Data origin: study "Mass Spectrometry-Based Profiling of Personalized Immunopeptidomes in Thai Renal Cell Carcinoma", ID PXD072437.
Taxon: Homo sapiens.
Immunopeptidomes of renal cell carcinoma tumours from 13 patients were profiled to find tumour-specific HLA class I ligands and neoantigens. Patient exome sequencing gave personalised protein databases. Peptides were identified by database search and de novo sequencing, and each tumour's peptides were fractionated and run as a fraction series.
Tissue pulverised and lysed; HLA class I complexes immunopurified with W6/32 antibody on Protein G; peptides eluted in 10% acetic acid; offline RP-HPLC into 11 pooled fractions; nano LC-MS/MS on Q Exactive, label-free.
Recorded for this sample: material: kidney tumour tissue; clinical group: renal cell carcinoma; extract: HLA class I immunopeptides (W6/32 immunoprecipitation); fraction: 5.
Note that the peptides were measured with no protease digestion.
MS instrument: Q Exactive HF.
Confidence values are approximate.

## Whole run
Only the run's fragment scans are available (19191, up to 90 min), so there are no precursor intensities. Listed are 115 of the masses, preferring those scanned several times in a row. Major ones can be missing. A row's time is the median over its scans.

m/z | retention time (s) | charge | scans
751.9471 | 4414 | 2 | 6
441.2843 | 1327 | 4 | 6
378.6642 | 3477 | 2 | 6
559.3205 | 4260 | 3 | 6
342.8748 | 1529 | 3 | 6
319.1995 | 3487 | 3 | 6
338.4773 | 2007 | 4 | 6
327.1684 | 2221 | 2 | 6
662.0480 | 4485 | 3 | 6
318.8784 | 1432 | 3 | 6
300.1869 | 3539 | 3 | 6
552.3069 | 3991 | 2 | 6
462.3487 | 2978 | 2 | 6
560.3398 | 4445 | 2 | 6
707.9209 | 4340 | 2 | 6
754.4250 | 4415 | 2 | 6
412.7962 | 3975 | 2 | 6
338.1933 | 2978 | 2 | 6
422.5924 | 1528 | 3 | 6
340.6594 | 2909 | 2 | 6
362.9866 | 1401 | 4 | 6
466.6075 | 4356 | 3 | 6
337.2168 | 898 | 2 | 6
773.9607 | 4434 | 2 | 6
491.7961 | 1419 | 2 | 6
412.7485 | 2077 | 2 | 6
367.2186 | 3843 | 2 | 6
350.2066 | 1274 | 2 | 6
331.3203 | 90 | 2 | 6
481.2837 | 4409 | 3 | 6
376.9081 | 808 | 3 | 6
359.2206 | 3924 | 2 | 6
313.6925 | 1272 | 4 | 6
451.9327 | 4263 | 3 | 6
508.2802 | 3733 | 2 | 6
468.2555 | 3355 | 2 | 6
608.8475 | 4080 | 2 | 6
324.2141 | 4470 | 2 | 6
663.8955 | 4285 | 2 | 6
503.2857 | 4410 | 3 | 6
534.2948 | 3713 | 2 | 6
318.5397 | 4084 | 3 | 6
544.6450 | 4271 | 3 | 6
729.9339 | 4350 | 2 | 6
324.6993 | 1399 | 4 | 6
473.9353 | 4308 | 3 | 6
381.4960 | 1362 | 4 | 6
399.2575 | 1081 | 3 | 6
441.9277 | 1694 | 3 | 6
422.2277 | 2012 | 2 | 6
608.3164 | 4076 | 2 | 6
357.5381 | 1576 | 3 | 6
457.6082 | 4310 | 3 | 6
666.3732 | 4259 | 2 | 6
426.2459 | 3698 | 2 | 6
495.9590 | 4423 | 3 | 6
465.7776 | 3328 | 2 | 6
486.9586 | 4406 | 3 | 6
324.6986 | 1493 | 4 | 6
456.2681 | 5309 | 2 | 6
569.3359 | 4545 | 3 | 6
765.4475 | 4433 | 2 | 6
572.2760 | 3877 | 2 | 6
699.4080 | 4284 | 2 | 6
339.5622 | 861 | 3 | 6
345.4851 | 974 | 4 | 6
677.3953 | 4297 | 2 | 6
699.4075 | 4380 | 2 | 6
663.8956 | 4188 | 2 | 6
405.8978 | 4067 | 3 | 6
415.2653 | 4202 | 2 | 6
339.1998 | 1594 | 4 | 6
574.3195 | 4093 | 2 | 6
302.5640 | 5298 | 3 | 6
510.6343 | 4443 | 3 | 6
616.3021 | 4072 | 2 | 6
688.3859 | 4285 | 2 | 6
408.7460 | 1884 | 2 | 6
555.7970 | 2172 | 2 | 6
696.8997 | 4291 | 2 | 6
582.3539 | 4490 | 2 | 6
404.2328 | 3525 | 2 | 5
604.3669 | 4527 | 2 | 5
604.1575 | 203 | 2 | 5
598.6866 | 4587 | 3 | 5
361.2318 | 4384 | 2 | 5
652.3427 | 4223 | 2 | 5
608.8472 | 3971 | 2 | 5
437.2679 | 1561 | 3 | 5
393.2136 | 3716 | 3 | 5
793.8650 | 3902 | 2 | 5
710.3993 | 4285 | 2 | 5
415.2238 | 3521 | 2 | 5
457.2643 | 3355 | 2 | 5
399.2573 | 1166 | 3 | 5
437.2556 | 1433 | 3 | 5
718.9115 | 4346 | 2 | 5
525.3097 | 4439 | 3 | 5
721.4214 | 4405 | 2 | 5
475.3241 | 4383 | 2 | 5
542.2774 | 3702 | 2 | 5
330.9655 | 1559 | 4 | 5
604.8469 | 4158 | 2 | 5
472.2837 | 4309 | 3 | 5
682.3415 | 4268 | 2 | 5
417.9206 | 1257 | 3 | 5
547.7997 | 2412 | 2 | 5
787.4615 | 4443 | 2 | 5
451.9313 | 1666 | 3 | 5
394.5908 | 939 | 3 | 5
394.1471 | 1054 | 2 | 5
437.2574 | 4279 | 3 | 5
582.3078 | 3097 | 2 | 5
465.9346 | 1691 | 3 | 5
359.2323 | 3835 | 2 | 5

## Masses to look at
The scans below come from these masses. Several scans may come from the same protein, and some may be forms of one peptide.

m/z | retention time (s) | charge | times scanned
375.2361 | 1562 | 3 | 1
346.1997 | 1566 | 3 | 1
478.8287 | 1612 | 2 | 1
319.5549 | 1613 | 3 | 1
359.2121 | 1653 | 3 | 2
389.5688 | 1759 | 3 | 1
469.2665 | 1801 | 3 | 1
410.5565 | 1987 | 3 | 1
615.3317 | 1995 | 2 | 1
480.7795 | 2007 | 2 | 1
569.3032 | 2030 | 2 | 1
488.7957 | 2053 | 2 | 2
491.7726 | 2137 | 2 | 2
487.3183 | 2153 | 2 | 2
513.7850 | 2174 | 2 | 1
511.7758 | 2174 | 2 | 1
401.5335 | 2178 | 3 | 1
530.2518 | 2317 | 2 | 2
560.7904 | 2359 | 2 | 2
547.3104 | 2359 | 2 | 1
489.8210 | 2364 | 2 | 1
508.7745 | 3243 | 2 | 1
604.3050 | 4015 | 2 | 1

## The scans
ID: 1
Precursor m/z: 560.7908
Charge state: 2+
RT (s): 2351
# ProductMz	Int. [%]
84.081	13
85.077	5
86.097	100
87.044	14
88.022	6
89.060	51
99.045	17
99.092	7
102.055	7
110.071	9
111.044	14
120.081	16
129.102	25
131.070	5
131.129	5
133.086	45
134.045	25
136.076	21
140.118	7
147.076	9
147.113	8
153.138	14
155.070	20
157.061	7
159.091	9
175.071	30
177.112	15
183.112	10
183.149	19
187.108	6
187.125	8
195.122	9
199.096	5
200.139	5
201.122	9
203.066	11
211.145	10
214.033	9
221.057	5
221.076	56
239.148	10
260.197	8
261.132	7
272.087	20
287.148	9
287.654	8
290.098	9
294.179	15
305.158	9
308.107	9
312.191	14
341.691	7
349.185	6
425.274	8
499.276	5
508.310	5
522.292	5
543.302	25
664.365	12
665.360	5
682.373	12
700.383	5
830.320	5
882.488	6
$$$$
Putative peptide: PLTITSSLSSD [0.95]
Protein: Alpha-crystallin B chain (CRYAB, P02511)
Peak identities: y1 134.045 | y2 221.076 | y3 308.107 | b2 211.145 | b3 312.191 | b4 425.274 | b7 700.383 | y2-H2O 203.066 | y3-H2O 290.098 | b3-H2O 294.179 | b5-H2O 508.310 | b7-H2O 682.373 | b9-H2O 882.488 | a2 183.149 | imm L/I 86.097

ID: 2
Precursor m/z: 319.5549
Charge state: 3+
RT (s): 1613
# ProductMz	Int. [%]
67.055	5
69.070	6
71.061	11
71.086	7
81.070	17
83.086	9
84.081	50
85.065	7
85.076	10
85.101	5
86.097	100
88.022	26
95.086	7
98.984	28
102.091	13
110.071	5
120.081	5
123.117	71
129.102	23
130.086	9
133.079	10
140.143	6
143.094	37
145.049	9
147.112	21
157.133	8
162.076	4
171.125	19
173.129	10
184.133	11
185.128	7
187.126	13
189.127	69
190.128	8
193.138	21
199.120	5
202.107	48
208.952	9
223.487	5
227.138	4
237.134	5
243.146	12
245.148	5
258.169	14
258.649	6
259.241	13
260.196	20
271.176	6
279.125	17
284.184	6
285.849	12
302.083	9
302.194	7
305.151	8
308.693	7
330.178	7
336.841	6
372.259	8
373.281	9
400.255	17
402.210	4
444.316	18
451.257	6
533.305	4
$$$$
Putative peptide: KISALALLK [0.98]
Protein: COP9 signalosome complex subunit 5 (COPS5, Q92905)
Peak identities: y1 147.112 | y2 260.196 | y3 373.281 | y4 444.316 | b4 400.255 | y1-H2O 129.102 | y1-NH3 130.086 | a4 372.259 | imm K-NH3 84.081 | imm L/I 86.097

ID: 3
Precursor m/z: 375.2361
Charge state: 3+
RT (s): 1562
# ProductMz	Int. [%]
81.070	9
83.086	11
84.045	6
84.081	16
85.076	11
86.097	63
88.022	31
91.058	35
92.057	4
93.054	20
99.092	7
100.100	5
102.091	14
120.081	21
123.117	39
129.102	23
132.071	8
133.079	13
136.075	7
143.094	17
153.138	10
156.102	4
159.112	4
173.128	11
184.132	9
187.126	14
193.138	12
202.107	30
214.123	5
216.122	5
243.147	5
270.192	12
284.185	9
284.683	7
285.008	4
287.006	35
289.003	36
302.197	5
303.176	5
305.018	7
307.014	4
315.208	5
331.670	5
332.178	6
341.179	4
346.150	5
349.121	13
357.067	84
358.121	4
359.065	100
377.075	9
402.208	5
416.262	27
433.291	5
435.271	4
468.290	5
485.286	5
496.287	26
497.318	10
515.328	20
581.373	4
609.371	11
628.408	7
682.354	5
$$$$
Putative peptide: RIPELVQRI [0.95]
Protein: F-box DNA helicase 1 (FBH1, Q8NFZ0)
Peak identities: y3 416.262 | y4 515.328 | y5 628.408 | b2 270.192 | b4 496.287 | b5 609.371 | y4-H2O 497.318 | a4 468.290 | a5 581.373 | imm E-H2O 84.045 | imm L/I 86.097

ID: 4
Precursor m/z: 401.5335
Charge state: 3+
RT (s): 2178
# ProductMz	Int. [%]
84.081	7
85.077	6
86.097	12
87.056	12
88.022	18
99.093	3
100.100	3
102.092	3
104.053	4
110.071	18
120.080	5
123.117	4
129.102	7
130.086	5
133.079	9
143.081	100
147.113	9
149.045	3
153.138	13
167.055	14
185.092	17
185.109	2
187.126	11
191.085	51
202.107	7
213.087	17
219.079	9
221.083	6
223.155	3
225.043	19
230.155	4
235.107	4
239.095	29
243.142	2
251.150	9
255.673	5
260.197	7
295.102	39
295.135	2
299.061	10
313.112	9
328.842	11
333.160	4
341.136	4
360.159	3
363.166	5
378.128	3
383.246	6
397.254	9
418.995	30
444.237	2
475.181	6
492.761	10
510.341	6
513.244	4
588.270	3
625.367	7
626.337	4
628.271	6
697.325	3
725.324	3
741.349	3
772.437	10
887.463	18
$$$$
Putative peptide: SMPDFDLHLK [0.99]
Protein: Neuroblast differentiation-associated protein AHNAK (AHNAK, Q09666)
Peak identities: y1 147.113 | y2 260.197 | y3 397.254 | y4 510.341 | y4²⁺ 255.673 | y5 625.367 | y6 772.437 | y7 887.463 | y7²⁺ 444.237 | y8²⁺ 492.761 | y8³⁺ 328.842 | b2 219.079 | y1-H2O 129.102 | y1-NH3 130.086 | a2 191.085 | DFD internal 378.128 | PDFD internal 475.181 | FDLH internal 513.244 | PDFDL internal 588.270 | PDFDLH internal 725.324 | imm K-NH3 84.081 | imm L/I 86.097 | imm M 104.053 | imm H 110.071 | imm F 120.080

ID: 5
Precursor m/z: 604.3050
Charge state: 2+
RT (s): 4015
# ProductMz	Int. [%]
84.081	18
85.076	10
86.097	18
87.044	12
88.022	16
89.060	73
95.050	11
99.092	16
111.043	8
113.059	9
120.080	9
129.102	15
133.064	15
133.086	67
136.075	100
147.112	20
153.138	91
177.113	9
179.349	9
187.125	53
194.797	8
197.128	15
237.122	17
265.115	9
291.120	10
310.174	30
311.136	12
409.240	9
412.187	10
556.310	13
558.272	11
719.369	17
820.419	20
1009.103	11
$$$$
Putative peptide: (pyro)-QIYTYFVYK [0.99]
Protein: Translocation protein SEC63 homolog (SEC63, Q9UGP8)
Peak identities: y1 147.112 | y2 310.174 | y3 409.240 | y4 556.310 | y5 719.369 | y6 820.419 | y1-H2O 129.102 | a2 197.128 | TYF internal 412.187 | imm K-NH3 84.081 | imm L/I 86.097 | imm F 120.080 | imm Y 136.075

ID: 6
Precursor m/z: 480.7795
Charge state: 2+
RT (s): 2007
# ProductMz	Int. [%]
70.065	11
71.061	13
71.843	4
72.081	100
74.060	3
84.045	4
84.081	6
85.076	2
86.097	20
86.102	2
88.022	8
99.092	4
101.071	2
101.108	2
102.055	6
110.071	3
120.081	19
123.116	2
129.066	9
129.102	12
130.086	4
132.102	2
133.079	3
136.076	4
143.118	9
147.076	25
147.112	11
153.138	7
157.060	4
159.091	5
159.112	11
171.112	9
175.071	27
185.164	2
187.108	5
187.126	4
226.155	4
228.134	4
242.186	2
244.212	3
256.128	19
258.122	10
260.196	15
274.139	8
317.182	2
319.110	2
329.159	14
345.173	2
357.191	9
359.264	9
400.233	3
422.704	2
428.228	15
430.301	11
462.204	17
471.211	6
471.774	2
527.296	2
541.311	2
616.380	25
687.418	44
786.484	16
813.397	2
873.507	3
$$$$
Putative peptide: SSVAVALWK [0.90] or SSVAVAWLK [0.05]
The peaks leave doubt about the order of one residue pair.
Protein: ATP-binding cassette sub-family C member 6 (ABCC6, O95255)
Peak identities for the leading candidate: y1 147.112 | y5 616.380 | y6 687.418 | y7 786.484 | b2 175.071 | b3 274.139 | b4 345.173 | y1-H2O 129.102 | y1-NH3 130.086 | b2-H2O 157.060 | b3-H2O 256.128 | a2 147.076 | a4 317.182 | precursor-H2O²⁺ 471.774 | VA-CO internal 143.118 | SV-CO internal 159.112 | VA internal 171.112 | SV internal 187.108 | imm V 72.081 | imm K-NH3 84.081 | imm L/I 86.097 | imm K 101.108 | imm W 159.091

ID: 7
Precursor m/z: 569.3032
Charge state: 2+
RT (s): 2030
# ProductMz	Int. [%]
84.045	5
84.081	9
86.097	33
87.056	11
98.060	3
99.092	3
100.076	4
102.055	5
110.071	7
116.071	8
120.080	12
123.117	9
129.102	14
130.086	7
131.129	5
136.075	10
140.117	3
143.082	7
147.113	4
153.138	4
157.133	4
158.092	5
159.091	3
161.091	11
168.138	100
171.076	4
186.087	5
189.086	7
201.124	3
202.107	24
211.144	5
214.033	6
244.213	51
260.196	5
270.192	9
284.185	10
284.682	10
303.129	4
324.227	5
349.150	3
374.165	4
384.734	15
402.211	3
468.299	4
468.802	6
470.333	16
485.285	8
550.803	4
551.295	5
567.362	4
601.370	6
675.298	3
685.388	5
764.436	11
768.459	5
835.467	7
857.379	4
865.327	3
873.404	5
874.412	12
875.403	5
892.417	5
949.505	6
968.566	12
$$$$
Putative peptide: STNAYMPLLK [0.99]
Protein: tRNA (guanosine(18)-2'-O)-methyltransferase TARBP1 (TARBP1, Q13395)
Peak identities: y1 147.113 | y2 260.196 | y4 470.333 | y5 601.370 | y6 764.436 | y7 835.467 | y8 949.505 | b2 189.086 | b3 303.129 | b4 374.165 | y1-H2O 129.102 | y1-NH3 130.086 | b2-H2O 171.076 | a2 161.091 | PLL internal 324.227 | NAY internal 349.150 | imm K-NH3 84.081 | imm L/I 86.097 | imm N 87.056 | imm Y 136.075

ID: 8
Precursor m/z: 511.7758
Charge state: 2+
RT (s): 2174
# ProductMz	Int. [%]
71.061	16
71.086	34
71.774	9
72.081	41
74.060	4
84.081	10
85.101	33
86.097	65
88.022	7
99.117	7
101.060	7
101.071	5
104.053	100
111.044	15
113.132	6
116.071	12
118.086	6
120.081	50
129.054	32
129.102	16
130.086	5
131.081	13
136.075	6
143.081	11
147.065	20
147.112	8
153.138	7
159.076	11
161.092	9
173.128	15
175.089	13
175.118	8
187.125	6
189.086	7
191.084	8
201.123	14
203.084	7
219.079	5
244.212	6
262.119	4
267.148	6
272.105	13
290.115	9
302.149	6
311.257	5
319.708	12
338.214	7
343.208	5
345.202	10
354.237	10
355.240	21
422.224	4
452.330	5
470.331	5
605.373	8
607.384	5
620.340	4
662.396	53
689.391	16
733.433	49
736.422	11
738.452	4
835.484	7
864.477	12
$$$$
Putative peptide: TGMALNFIR [0.90]
Protein: Collagen alpha-1(XII) chain (COL12A1, Q99715)
Peak identities: y1 175.118 | y5 662.396 | y6 733.433 | y7 864.477 | b2 159.076 | b3 290.115 | b3-H2O 272.105 | a1 74.060 | a2 131.081 | a3 262.119 | MA-CO internal 175.089 | MA internal 203.084 | imm L/I 86.097 | imm M 104.053 | imm F 120.081

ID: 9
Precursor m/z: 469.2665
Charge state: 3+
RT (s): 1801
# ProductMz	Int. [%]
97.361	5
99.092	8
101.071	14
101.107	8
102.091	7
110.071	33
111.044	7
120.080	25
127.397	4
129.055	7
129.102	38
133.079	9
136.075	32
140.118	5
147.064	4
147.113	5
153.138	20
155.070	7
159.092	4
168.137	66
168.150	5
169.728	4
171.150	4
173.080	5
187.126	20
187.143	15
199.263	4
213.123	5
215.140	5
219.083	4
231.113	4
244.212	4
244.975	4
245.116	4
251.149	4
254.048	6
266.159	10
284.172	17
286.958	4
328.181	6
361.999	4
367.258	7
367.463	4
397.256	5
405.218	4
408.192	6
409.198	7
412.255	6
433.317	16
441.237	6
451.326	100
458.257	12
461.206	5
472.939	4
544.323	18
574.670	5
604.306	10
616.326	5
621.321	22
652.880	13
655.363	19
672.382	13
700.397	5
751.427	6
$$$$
Putative peptide: KTIDYIQFLHK [0.99]
Protein: Max-like protein X (MLX, Q9UH92)
Peak identities: y1 147.113 | y2 284.172 | y3 397.256 | y4 544.323 | y5 672.382 | b4 458.257 | b5 621.321 | y1-H2O 129.102 | y2-H2O 266.159 | y5-NH3²⁺ 328.181 | b2-NH3 213.123 | b4-NH3 441.237 | a1 101.107 | imm Q 101.071 | imm H 110.071 | imm F 120.080 | imm Y 136.075

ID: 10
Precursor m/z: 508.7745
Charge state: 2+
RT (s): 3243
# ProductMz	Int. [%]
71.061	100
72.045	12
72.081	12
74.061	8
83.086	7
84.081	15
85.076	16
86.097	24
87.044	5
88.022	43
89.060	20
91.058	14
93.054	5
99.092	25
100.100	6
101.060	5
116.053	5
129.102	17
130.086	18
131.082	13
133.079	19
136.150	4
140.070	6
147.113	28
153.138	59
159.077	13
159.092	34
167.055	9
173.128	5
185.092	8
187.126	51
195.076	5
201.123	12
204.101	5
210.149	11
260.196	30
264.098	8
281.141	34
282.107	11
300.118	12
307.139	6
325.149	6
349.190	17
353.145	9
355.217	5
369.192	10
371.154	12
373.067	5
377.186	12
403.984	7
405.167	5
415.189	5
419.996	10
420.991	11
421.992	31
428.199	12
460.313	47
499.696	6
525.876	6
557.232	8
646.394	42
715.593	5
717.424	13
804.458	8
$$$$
Putative peptide: (pyro)-QTSAWSILK [0.99]
Protein: Interleukin-20 receptor subunit beta (IL20RB, Q6UXL0)
Peak identities: y1 147.113 | y2 260.196 | y4 460.313 | y5 646.394 | y6 717.424 | y7 804.458 | b3 300.118 | b4 371.154 | b5 557.232 | y1-H2O 129.102 | y1-NH3 130.086 | b2-H2O 195.076 | b3-H2O 282.107 | b4-H2O 353.145 | a2 185.092 | imm T 74.061 | imm K-NH3 84.081 | imm L/I 86.097 | imm W 159.092

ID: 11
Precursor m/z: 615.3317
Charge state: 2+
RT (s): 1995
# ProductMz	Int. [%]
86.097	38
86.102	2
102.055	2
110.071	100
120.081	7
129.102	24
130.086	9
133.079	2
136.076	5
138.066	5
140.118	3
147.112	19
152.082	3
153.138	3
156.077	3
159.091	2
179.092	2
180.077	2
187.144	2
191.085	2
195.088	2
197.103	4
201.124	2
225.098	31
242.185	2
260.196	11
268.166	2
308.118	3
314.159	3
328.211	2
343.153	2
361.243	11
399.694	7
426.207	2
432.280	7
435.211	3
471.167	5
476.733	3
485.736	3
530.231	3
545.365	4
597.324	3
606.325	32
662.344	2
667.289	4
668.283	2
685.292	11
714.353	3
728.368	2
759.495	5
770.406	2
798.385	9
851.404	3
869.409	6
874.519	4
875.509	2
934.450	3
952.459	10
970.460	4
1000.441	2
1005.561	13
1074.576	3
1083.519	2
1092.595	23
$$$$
Putative peptide: HSMDTLLATLK [0.99]
Protein: Copper transport protein ATOX1 (ATOX1, O00244)
Peak identities: y1 147.112 | y2 260.196 | y3 361.243 | y4 432.280 | y5 545.365 | y7 759.495 | y8 874.519 | y9 1005.561 | y10 1092.595 | b2 225.098 | b4 471.167 | b6 685.292 | b6²⁺ 343.153 | b7 798.385 | b7²⁺ 399.694 | b8 869.409 | b8²⁺ 435.211 | b9 970.460 | b9²⁺ 485.736 | y1-H2O 129.102 | y1-NH3 130.086 | y2-H2O 242.185 | y10-H2O 1074.576 | b6-H2O 667.289 | b8-H2O 851.404 | b8-H2O²⁺ 426.207 | b9-H2O 952.459 | b9-H2O²⁺ 476.733 | a2 197.103 | precursor-H2O²⁺ 606.325 | imm L/I 86.097 | imm H 110.071

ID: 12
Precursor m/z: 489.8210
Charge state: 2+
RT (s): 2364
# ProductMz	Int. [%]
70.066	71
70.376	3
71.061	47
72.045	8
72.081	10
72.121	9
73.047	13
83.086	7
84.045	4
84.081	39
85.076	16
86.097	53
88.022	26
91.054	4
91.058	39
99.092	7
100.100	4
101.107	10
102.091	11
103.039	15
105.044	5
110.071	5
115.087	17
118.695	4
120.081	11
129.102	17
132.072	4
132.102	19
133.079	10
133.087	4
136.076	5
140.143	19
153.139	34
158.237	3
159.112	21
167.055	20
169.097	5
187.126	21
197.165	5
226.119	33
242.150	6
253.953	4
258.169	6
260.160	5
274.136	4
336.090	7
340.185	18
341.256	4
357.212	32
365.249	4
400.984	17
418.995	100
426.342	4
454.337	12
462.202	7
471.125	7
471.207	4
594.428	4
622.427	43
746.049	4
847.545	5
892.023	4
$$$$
Putative peptide: KLVLPAPQI [0.95]
Protein: Cell division cycle 5-like protein (CDC5L, Q99459)
Peak identities: y1 132.102 | y2 260.160 | y3 357.212 | b3 341.256 | b4 454.337 | b6 622.427 | b8 847.545 | y2-H2O 242.150 | y3-NH3 340.185 | a1 101.107 | a4 426.342 | imm P 70.066 | imm V 72.081 | imm Q-NH3 84.045 | imm K-NH3 84.081 | imm L/I 86.097

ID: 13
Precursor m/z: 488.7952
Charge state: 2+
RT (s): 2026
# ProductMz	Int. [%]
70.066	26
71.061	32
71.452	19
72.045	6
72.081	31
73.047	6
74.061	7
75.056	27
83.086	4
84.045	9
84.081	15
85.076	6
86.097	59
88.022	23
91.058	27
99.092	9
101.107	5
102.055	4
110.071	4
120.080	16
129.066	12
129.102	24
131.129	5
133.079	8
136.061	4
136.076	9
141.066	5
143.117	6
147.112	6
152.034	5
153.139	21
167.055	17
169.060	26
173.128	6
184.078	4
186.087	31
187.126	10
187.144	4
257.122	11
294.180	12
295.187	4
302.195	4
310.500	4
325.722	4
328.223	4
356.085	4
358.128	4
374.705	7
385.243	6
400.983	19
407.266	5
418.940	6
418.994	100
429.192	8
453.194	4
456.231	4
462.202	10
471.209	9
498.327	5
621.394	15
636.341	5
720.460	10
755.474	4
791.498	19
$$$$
Putative peptide: GQAVTLIFK [0.99]
Protein: Mitochondrial glycine transporter (SLC25A38, Q96DW6)
Peak identities: y1 147.112 | y2 294.180 | y3 407.266 | y5 621.394 | y6 720.460 | y7 791.498 | b2 186.087 | b3 257.122 | y1-H2O 129.102 | y5-H2O²⁺ 302.195 | b2-NH3 169.060 | TLI internal 328.223 | AVTL internal 385.243 | imm V 72.081 | imm T 74.061 | imm Q-NH3 84.045 | imm K-NH3 84.081 | imm L/I 86.097 | imm K 101.107 | imm F 120.080

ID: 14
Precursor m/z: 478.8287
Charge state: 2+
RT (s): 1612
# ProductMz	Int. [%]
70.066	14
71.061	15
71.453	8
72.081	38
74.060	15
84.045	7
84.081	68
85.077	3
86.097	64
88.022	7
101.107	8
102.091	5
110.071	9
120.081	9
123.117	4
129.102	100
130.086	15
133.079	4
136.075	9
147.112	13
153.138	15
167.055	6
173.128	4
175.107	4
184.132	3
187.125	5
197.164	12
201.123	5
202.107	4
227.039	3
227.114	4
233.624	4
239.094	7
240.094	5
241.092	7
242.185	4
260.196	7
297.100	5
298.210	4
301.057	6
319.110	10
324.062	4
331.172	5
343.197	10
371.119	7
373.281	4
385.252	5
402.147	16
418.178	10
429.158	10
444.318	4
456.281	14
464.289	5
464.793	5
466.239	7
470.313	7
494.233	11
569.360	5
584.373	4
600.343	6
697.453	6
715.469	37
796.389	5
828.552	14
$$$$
Same neutral mass as scan 2, at another charge and at about the same time. Recurring here: scan 2's y1, y2, y3 and y4.
Putative peptide: KISALALLK [0.99]
Protein: COP9 signalosome complex subunit 5 (COPS5, Q92905)
Peak identities: y1 147.112 | y2 260.196 | y3 373.281 | y4 444.318 | y7 715.469 | y8 828.552 | b2 242.185 | b6 584.373 | b7 697.453 | y1-H2O 129.102 | y1-NH3 130.086 | a1 101.107 | precursor-NH3²⁺ 470.313 | LAL internal 298.210 | SALA internal 343.197 | imm K-NH3 84.081 | imm L/I 86.097

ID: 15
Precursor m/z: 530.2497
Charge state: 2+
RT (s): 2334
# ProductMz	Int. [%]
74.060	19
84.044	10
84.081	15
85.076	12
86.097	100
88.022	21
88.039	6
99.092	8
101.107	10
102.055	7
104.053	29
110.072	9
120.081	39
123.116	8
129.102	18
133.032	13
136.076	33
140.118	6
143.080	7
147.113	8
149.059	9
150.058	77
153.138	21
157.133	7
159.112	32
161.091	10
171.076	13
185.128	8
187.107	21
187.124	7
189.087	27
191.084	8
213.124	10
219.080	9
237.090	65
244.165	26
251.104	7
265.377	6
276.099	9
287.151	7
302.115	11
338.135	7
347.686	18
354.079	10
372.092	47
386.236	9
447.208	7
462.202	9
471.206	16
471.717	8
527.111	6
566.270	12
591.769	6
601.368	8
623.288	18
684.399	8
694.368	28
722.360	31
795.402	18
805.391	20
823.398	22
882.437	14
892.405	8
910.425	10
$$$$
Putative peptide: FRFDGVTSM [0.98]
Protein: 1,4-alpha-glucan-branching enzyme (GBE1, Q04446)
Peak identities: y1 150.058 | y2 237.090 | y3 338.135 | b4 566.270 | b5 623.288 | b6 722.360 | b7 823.398 | b8 910.425 | y2-H2O 219.080 | b2-NH3 287.151 | b7-H2O 805.391 | b8-NH3²⁺ 447.208 | a6 694.368 | a8 882.437 | imm T 74.060 | imm D 88.039 | imm M 104.053 | imm F 120.081

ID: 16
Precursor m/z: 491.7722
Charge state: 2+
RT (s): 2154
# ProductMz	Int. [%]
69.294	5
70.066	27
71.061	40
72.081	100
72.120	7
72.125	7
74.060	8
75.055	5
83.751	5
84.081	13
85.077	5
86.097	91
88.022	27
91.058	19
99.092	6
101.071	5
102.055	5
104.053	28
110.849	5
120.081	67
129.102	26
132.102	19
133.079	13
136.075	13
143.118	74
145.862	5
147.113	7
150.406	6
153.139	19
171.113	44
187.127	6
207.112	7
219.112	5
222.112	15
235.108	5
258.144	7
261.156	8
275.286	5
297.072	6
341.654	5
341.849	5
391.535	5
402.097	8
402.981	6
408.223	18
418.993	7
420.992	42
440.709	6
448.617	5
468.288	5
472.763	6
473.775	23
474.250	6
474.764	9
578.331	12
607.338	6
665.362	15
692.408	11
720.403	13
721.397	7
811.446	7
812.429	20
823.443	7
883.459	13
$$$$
Putative peptide: VAFSGIFNK [0.99]
Protein: Serine protease inhibitor Kazal-type 13 (SPINK13, Q1W4C9)
Peak identities: y1 147.113 | y2 261.156 | y3 408.223 | y5 578.331 | y6 665.362 | y7 812.429 | y8 883.459 | b2 171.113 | y1-H2O 129.102 | a2 143.118 | FS-CO internal 207.112 | AF internal 219.112 | FS internal 235.108 | SGI internal 258.144 | imm V 72.081 | imm K-NH3 84.081 | imm L/I 86.097 | imm F 120.081

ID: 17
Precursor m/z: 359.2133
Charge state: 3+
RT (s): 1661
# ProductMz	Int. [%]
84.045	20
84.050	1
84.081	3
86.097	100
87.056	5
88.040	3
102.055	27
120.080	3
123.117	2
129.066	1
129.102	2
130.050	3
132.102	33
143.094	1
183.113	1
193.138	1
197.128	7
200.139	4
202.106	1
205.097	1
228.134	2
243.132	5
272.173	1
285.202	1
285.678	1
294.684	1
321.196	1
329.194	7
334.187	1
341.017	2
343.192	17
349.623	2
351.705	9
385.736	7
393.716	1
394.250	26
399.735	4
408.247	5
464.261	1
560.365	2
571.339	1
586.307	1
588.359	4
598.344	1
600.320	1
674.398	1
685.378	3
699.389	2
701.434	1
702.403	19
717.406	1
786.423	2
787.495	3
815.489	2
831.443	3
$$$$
Putative peptide: KRFGVNIEI [0.95]
Protein: E3 ubiquitin-protein ligase DTX3L (DTX3L, Q8TDB6)
Peak identities: y1 132.102 | b2 285.202 | b5 588.359 | b5²⁺ 294.684 | b6 702.403 | b6²⁺ 351.705 | b7 815.489 | b7²⁺ 408.247 | y2-H2O 243.132 | b5-NH3 571.339 | b5-H2O²⁺ 285.678 | b6-NH3 685.378 | b6-NH3²⁺ 343.192 | b7-NH3²⁺ 399.735 | a5 560.365 | a7 787.495 | NI-CO internal 200.139 | FG internal 205.097 | NI internal 228.134 | imm E-H2O 84.045 | imm K-NH3 84.081 | imm L/I 86.097 | imm N 87.056 | imm E 102.055 | imm F 120.080

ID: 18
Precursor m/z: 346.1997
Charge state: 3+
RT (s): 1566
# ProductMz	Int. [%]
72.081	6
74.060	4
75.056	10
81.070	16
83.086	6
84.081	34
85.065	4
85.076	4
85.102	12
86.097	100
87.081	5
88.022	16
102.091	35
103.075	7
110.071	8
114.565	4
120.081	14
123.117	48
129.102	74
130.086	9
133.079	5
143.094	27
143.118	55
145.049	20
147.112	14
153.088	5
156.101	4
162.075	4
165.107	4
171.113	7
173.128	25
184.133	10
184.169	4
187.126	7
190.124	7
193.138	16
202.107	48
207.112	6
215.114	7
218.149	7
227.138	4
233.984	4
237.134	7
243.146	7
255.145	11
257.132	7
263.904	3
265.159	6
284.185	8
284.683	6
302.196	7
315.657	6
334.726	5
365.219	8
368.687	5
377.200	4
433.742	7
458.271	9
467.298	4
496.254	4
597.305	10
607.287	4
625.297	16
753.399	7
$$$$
Putative peptide: GILKEMFAK [0.99]
Protein: Bromodomain-containing protein 4 (BRD4, O60885)
Peak identities: y1 147.112 | y1²⁺ 74.060 | y2 218.149 | y3 365.219 | y4 496.254 | y5 625.297 | y6 753.399 | y6²⁺ 377.200 | y7²⁺ 433.742 | b2 171.113 | y1-H2O 129.102 | y1-NH3 130.086 | y5-H2O 607.287 | y6-NH3²⁺ 368.687 | a2 143.118 | imm K-NH3 84.081 | imm L/I 86.097 | imm F 120.081

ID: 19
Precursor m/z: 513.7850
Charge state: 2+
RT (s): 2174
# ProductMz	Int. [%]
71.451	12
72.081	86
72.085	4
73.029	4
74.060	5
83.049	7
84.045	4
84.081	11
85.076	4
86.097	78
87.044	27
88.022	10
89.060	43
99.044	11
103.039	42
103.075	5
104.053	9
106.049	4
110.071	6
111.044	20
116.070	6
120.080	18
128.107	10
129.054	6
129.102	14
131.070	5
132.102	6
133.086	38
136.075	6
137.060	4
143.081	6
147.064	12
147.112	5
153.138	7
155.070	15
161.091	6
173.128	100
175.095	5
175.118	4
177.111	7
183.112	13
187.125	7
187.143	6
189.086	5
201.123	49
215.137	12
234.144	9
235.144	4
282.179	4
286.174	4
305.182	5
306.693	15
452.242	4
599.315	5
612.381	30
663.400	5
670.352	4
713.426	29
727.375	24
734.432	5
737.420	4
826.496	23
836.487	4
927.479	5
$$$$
Putative peptide: VTVGAFFASK [0.99]
Protein: Bcl-2-like protein 2 (BCL2L2, Q92843)
Peak identities: y1 147.112 | y2 234.144 | y3 305.182 | y5 599.315 | y6 670.352 | y7 727.375 | y9 927.479 | b2 201.123 | y1-H2O 129.102 | b2-H2O 183.112 | b3-H2O 282.179 | a2 173.128 | imm V 72.081 | imm T 74.060 | imm K-NH3 84.081 | imm F 120.080

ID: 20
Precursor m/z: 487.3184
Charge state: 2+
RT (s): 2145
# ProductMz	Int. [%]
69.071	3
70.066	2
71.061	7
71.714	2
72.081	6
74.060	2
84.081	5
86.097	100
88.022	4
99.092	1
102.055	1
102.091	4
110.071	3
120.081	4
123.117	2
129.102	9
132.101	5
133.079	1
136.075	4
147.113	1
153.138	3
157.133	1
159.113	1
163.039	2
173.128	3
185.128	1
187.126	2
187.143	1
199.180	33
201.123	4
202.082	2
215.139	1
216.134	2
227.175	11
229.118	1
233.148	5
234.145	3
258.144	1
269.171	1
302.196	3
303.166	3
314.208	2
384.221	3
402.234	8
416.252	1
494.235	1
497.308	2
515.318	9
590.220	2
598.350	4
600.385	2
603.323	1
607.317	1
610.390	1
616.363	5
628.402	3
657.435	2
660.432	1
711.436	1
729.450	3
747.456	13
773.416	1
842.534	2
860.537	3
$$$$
Putative peptide: ILSSKVLTI [0.98]
Protein: Protein mono-ADP-ribosyltransferase PARP16 (PARP16, Q8N5Y8)
Peak identities: y1 132.101 | y2 233.148 | y6 660.432 | y7 747.456 | y8 860.537 | b2 227.175 | b3 314.208 | b6 628.402 | b8 842.534 | y2-H2O 215.139 | y7-H2O 729.450 | b6-H2O 610.390 | a2 199.180 | LS-CO internal 173.128 | LS internal 201.123 | SK internal 216.134 | SSK internal 303.166 | SSKV internal 402.234 | LSSK internal 416.252 | imm V 72.081 | imm T 74.060 | imm K-NH3 84.081 | imm L/I 86.097

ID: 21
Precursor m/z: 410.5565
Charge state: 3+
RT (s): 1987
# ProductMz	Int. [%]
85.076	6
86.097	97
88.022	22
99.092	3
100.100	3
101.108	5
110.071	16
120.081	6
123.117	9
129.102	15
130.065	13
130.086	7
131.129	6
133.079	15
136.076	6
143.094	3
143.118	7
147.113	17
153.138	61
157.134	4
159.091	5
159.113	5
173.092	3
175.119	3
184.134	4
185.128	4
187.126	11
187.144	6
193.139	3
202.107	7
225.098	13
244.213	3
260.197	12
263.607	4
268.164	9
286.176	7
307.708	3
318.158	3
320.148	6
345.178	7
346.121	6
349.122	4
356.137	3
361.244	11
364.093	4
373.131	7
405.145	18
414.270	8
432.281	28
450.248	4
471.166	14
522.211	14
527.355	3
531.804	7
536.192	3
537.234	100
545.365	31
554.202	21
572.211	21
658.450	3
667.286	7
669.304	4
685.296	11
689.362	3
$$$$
Same neutral mass as scan 11, at another charge and at about the same time. Recurring here: scan 11's b2, b4, b6, y1, y2, y3, y4 and y5.
Putative peptide: HSMDTLLATLK [0.99]
Protein: Copper transport protein ATOX1 (ATOX1, O00244)
Peak identities: y1 147.113 | y2 260.197 | y3 361.244 | y4 432.281 | y5 545.365 | y6 658.450 | b2 225.098 | b3 356.137 | b4 471.166 | b5 572.211 | b6 685.296 | y1-H2O 129.102 | y1-NH3 130.086 | y4-H2O 414.270 | y5-H2O 527.355 | b5-H2O 554.202 | b6-H2O 667.286 | LA-CO internal 157.134 | AT internal 173.092 | LA internal 185.128 | LAT-H2O internal 268.164 | LAT internal 286.176 | imm L/I 86.097 | imm K 101.108 | imm H 110.071

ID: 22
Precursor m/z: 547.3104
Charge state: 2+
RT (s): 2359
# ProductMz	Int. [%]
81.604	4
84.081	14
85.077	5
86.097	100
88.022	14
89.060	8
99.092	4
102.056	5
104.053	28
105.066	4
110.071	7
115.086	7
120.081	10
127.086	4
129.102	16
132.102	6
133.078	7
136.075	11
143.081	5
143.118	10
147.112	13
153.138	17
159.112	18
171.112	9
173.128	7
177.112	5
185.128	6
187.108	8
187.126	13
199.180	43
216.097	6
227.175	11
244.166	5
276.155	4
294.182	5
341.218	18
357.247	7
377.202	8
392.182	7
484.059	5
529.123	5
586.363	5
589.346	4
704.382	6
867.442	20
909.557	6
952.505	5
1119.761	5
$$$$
Putative peptide: LLYDLVTEK [0.99]
Protein: Nucleotide exchange factor SIL1 (SIL1, Q9H173)
Peak identities: y1 147.112 | y2 276.155 | y3 377.202 | y6 704.382 | y7 867.442 | b2 227.175 | y1-H2O 129.102 | a2 199.180 | LYD internal 392.182 | imm K-NH3 84.081 | imm L/I 86.097 | imm E 102.056 | imm Y 136.075

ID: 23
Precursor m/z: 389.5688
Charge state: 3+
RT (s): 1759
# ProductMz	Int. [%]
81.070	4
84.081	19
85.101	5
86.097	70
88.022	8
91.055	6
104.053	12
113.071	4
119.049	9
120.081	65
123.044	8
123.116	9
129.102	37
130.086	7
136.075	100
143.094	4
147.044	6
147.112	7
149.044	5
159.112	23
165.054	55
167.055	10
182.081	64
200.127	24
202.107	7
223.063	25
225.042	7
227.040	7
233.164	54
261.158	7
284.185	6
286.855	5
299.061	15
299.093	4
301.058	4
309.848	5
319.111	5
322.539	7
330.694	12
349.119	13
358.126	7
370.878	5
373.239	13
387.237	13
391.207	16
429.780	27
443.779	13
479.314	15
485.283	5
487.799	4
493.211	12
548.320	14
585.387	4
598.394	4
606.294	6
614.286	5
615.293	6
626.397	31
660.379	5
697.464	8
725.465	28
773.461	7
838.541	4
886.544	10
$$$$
Putative peptide: FIKDRILVY [0.95]
Protein: Tetratricopeptide repeat protein 13 (TTC13, Q8NBP0)
Peak identities: y1 182.081 | b2 261.158 | b5 660.379 | b5²⁺ 330.694 | b6 773.461 | b6²⁺ 387.237 | b7 886.544 | b7²⁺ 443.779 | a2 233.164 | imm K-NH3 84.081 | imm L/I 86.097 | imm F 120.081 | imm Y 136.075

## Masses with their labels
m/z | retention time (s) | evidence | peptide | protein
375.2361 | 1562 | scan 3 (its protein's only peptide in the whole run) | RIPELVQRI | FBH1 (rests on one peptide)
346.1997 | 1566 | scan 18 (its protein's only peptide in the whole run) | GILKEMFAK | BRD4 (rests on one peptide)
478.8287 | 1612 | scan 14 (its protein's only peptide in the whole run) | KISALALLK | COPS5 (rests on one peptide)
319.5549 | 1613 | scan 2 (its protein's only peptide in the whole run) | KISALALLK | COPS5 (rests on one peptide)
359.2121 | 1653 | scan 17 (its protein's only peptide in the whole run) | KRFGVNIEI | DTX3L (rests on one peptide)
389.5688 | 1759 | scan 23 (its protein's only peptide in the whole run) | FIKDRILVY | TTC13 (rests on one peptide)
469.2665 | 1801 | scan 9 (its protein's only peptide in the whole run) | KTIDYIQFLHK | MLX (rests on one peptide)
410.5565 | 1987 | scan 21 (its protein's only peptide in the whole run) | HSMDTLLATLK | ATOX1 (rests on one peptide)
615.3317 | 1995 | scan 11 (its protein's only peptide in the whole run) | HSMDTLLATLK | ATOX1 (rests on one peptide)
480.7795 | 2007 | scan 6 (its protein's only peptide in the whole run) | SSVAVALWK | ABCC6 (rests on one peptide)
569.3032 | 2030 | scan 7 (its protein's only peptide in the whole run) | STNAYMPLLK | TARBP1 (rests on one peptide)
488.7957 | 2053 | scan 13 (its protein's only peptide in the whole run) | GQAVTLIFK | SLC25A38 (rests on one peptide)
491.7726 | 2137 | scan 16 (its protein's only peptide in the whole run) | VAFSGIFNK | SPINK13 (rests on one peptide)
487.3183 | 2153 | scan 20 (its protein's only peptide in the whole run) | ILSSKVLTI | PARP16 (rests on one peptide)
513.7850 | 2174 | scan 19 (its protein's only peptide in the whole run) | VTVGAFFASK | BCL2L2 (rests on one peptide)
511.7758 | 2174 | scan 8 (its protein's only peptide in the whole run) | TGMALNFIR | COL12A1 (rests on one peptide)
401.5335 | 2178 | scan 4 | SMPDFDLHLK | AHNAK
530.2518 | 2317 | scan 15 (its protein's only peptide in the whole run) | FRFDGVTSM | GBE1 (rests on one peptide)
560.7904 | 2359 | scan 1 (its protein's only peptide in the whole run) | PLTITSSLSSD | CRYAB (rests on one peptide)
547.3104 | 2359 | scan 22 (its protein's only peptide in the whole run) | LLYDLVTEK | SIL1 (rests on one peptide)
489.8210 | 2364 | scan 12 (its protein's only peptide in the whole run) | KLVLPAPQI | CDC5L (rests on one peptide)
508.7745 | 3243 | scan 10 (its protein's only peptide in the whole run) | (pyro)-QTSAWSILK | IL20RB (rests on one peptide)
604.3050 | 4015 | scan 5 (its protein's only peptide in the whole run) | (pyro)-QIYTYFVYK | SEC63 (rests on one peptide)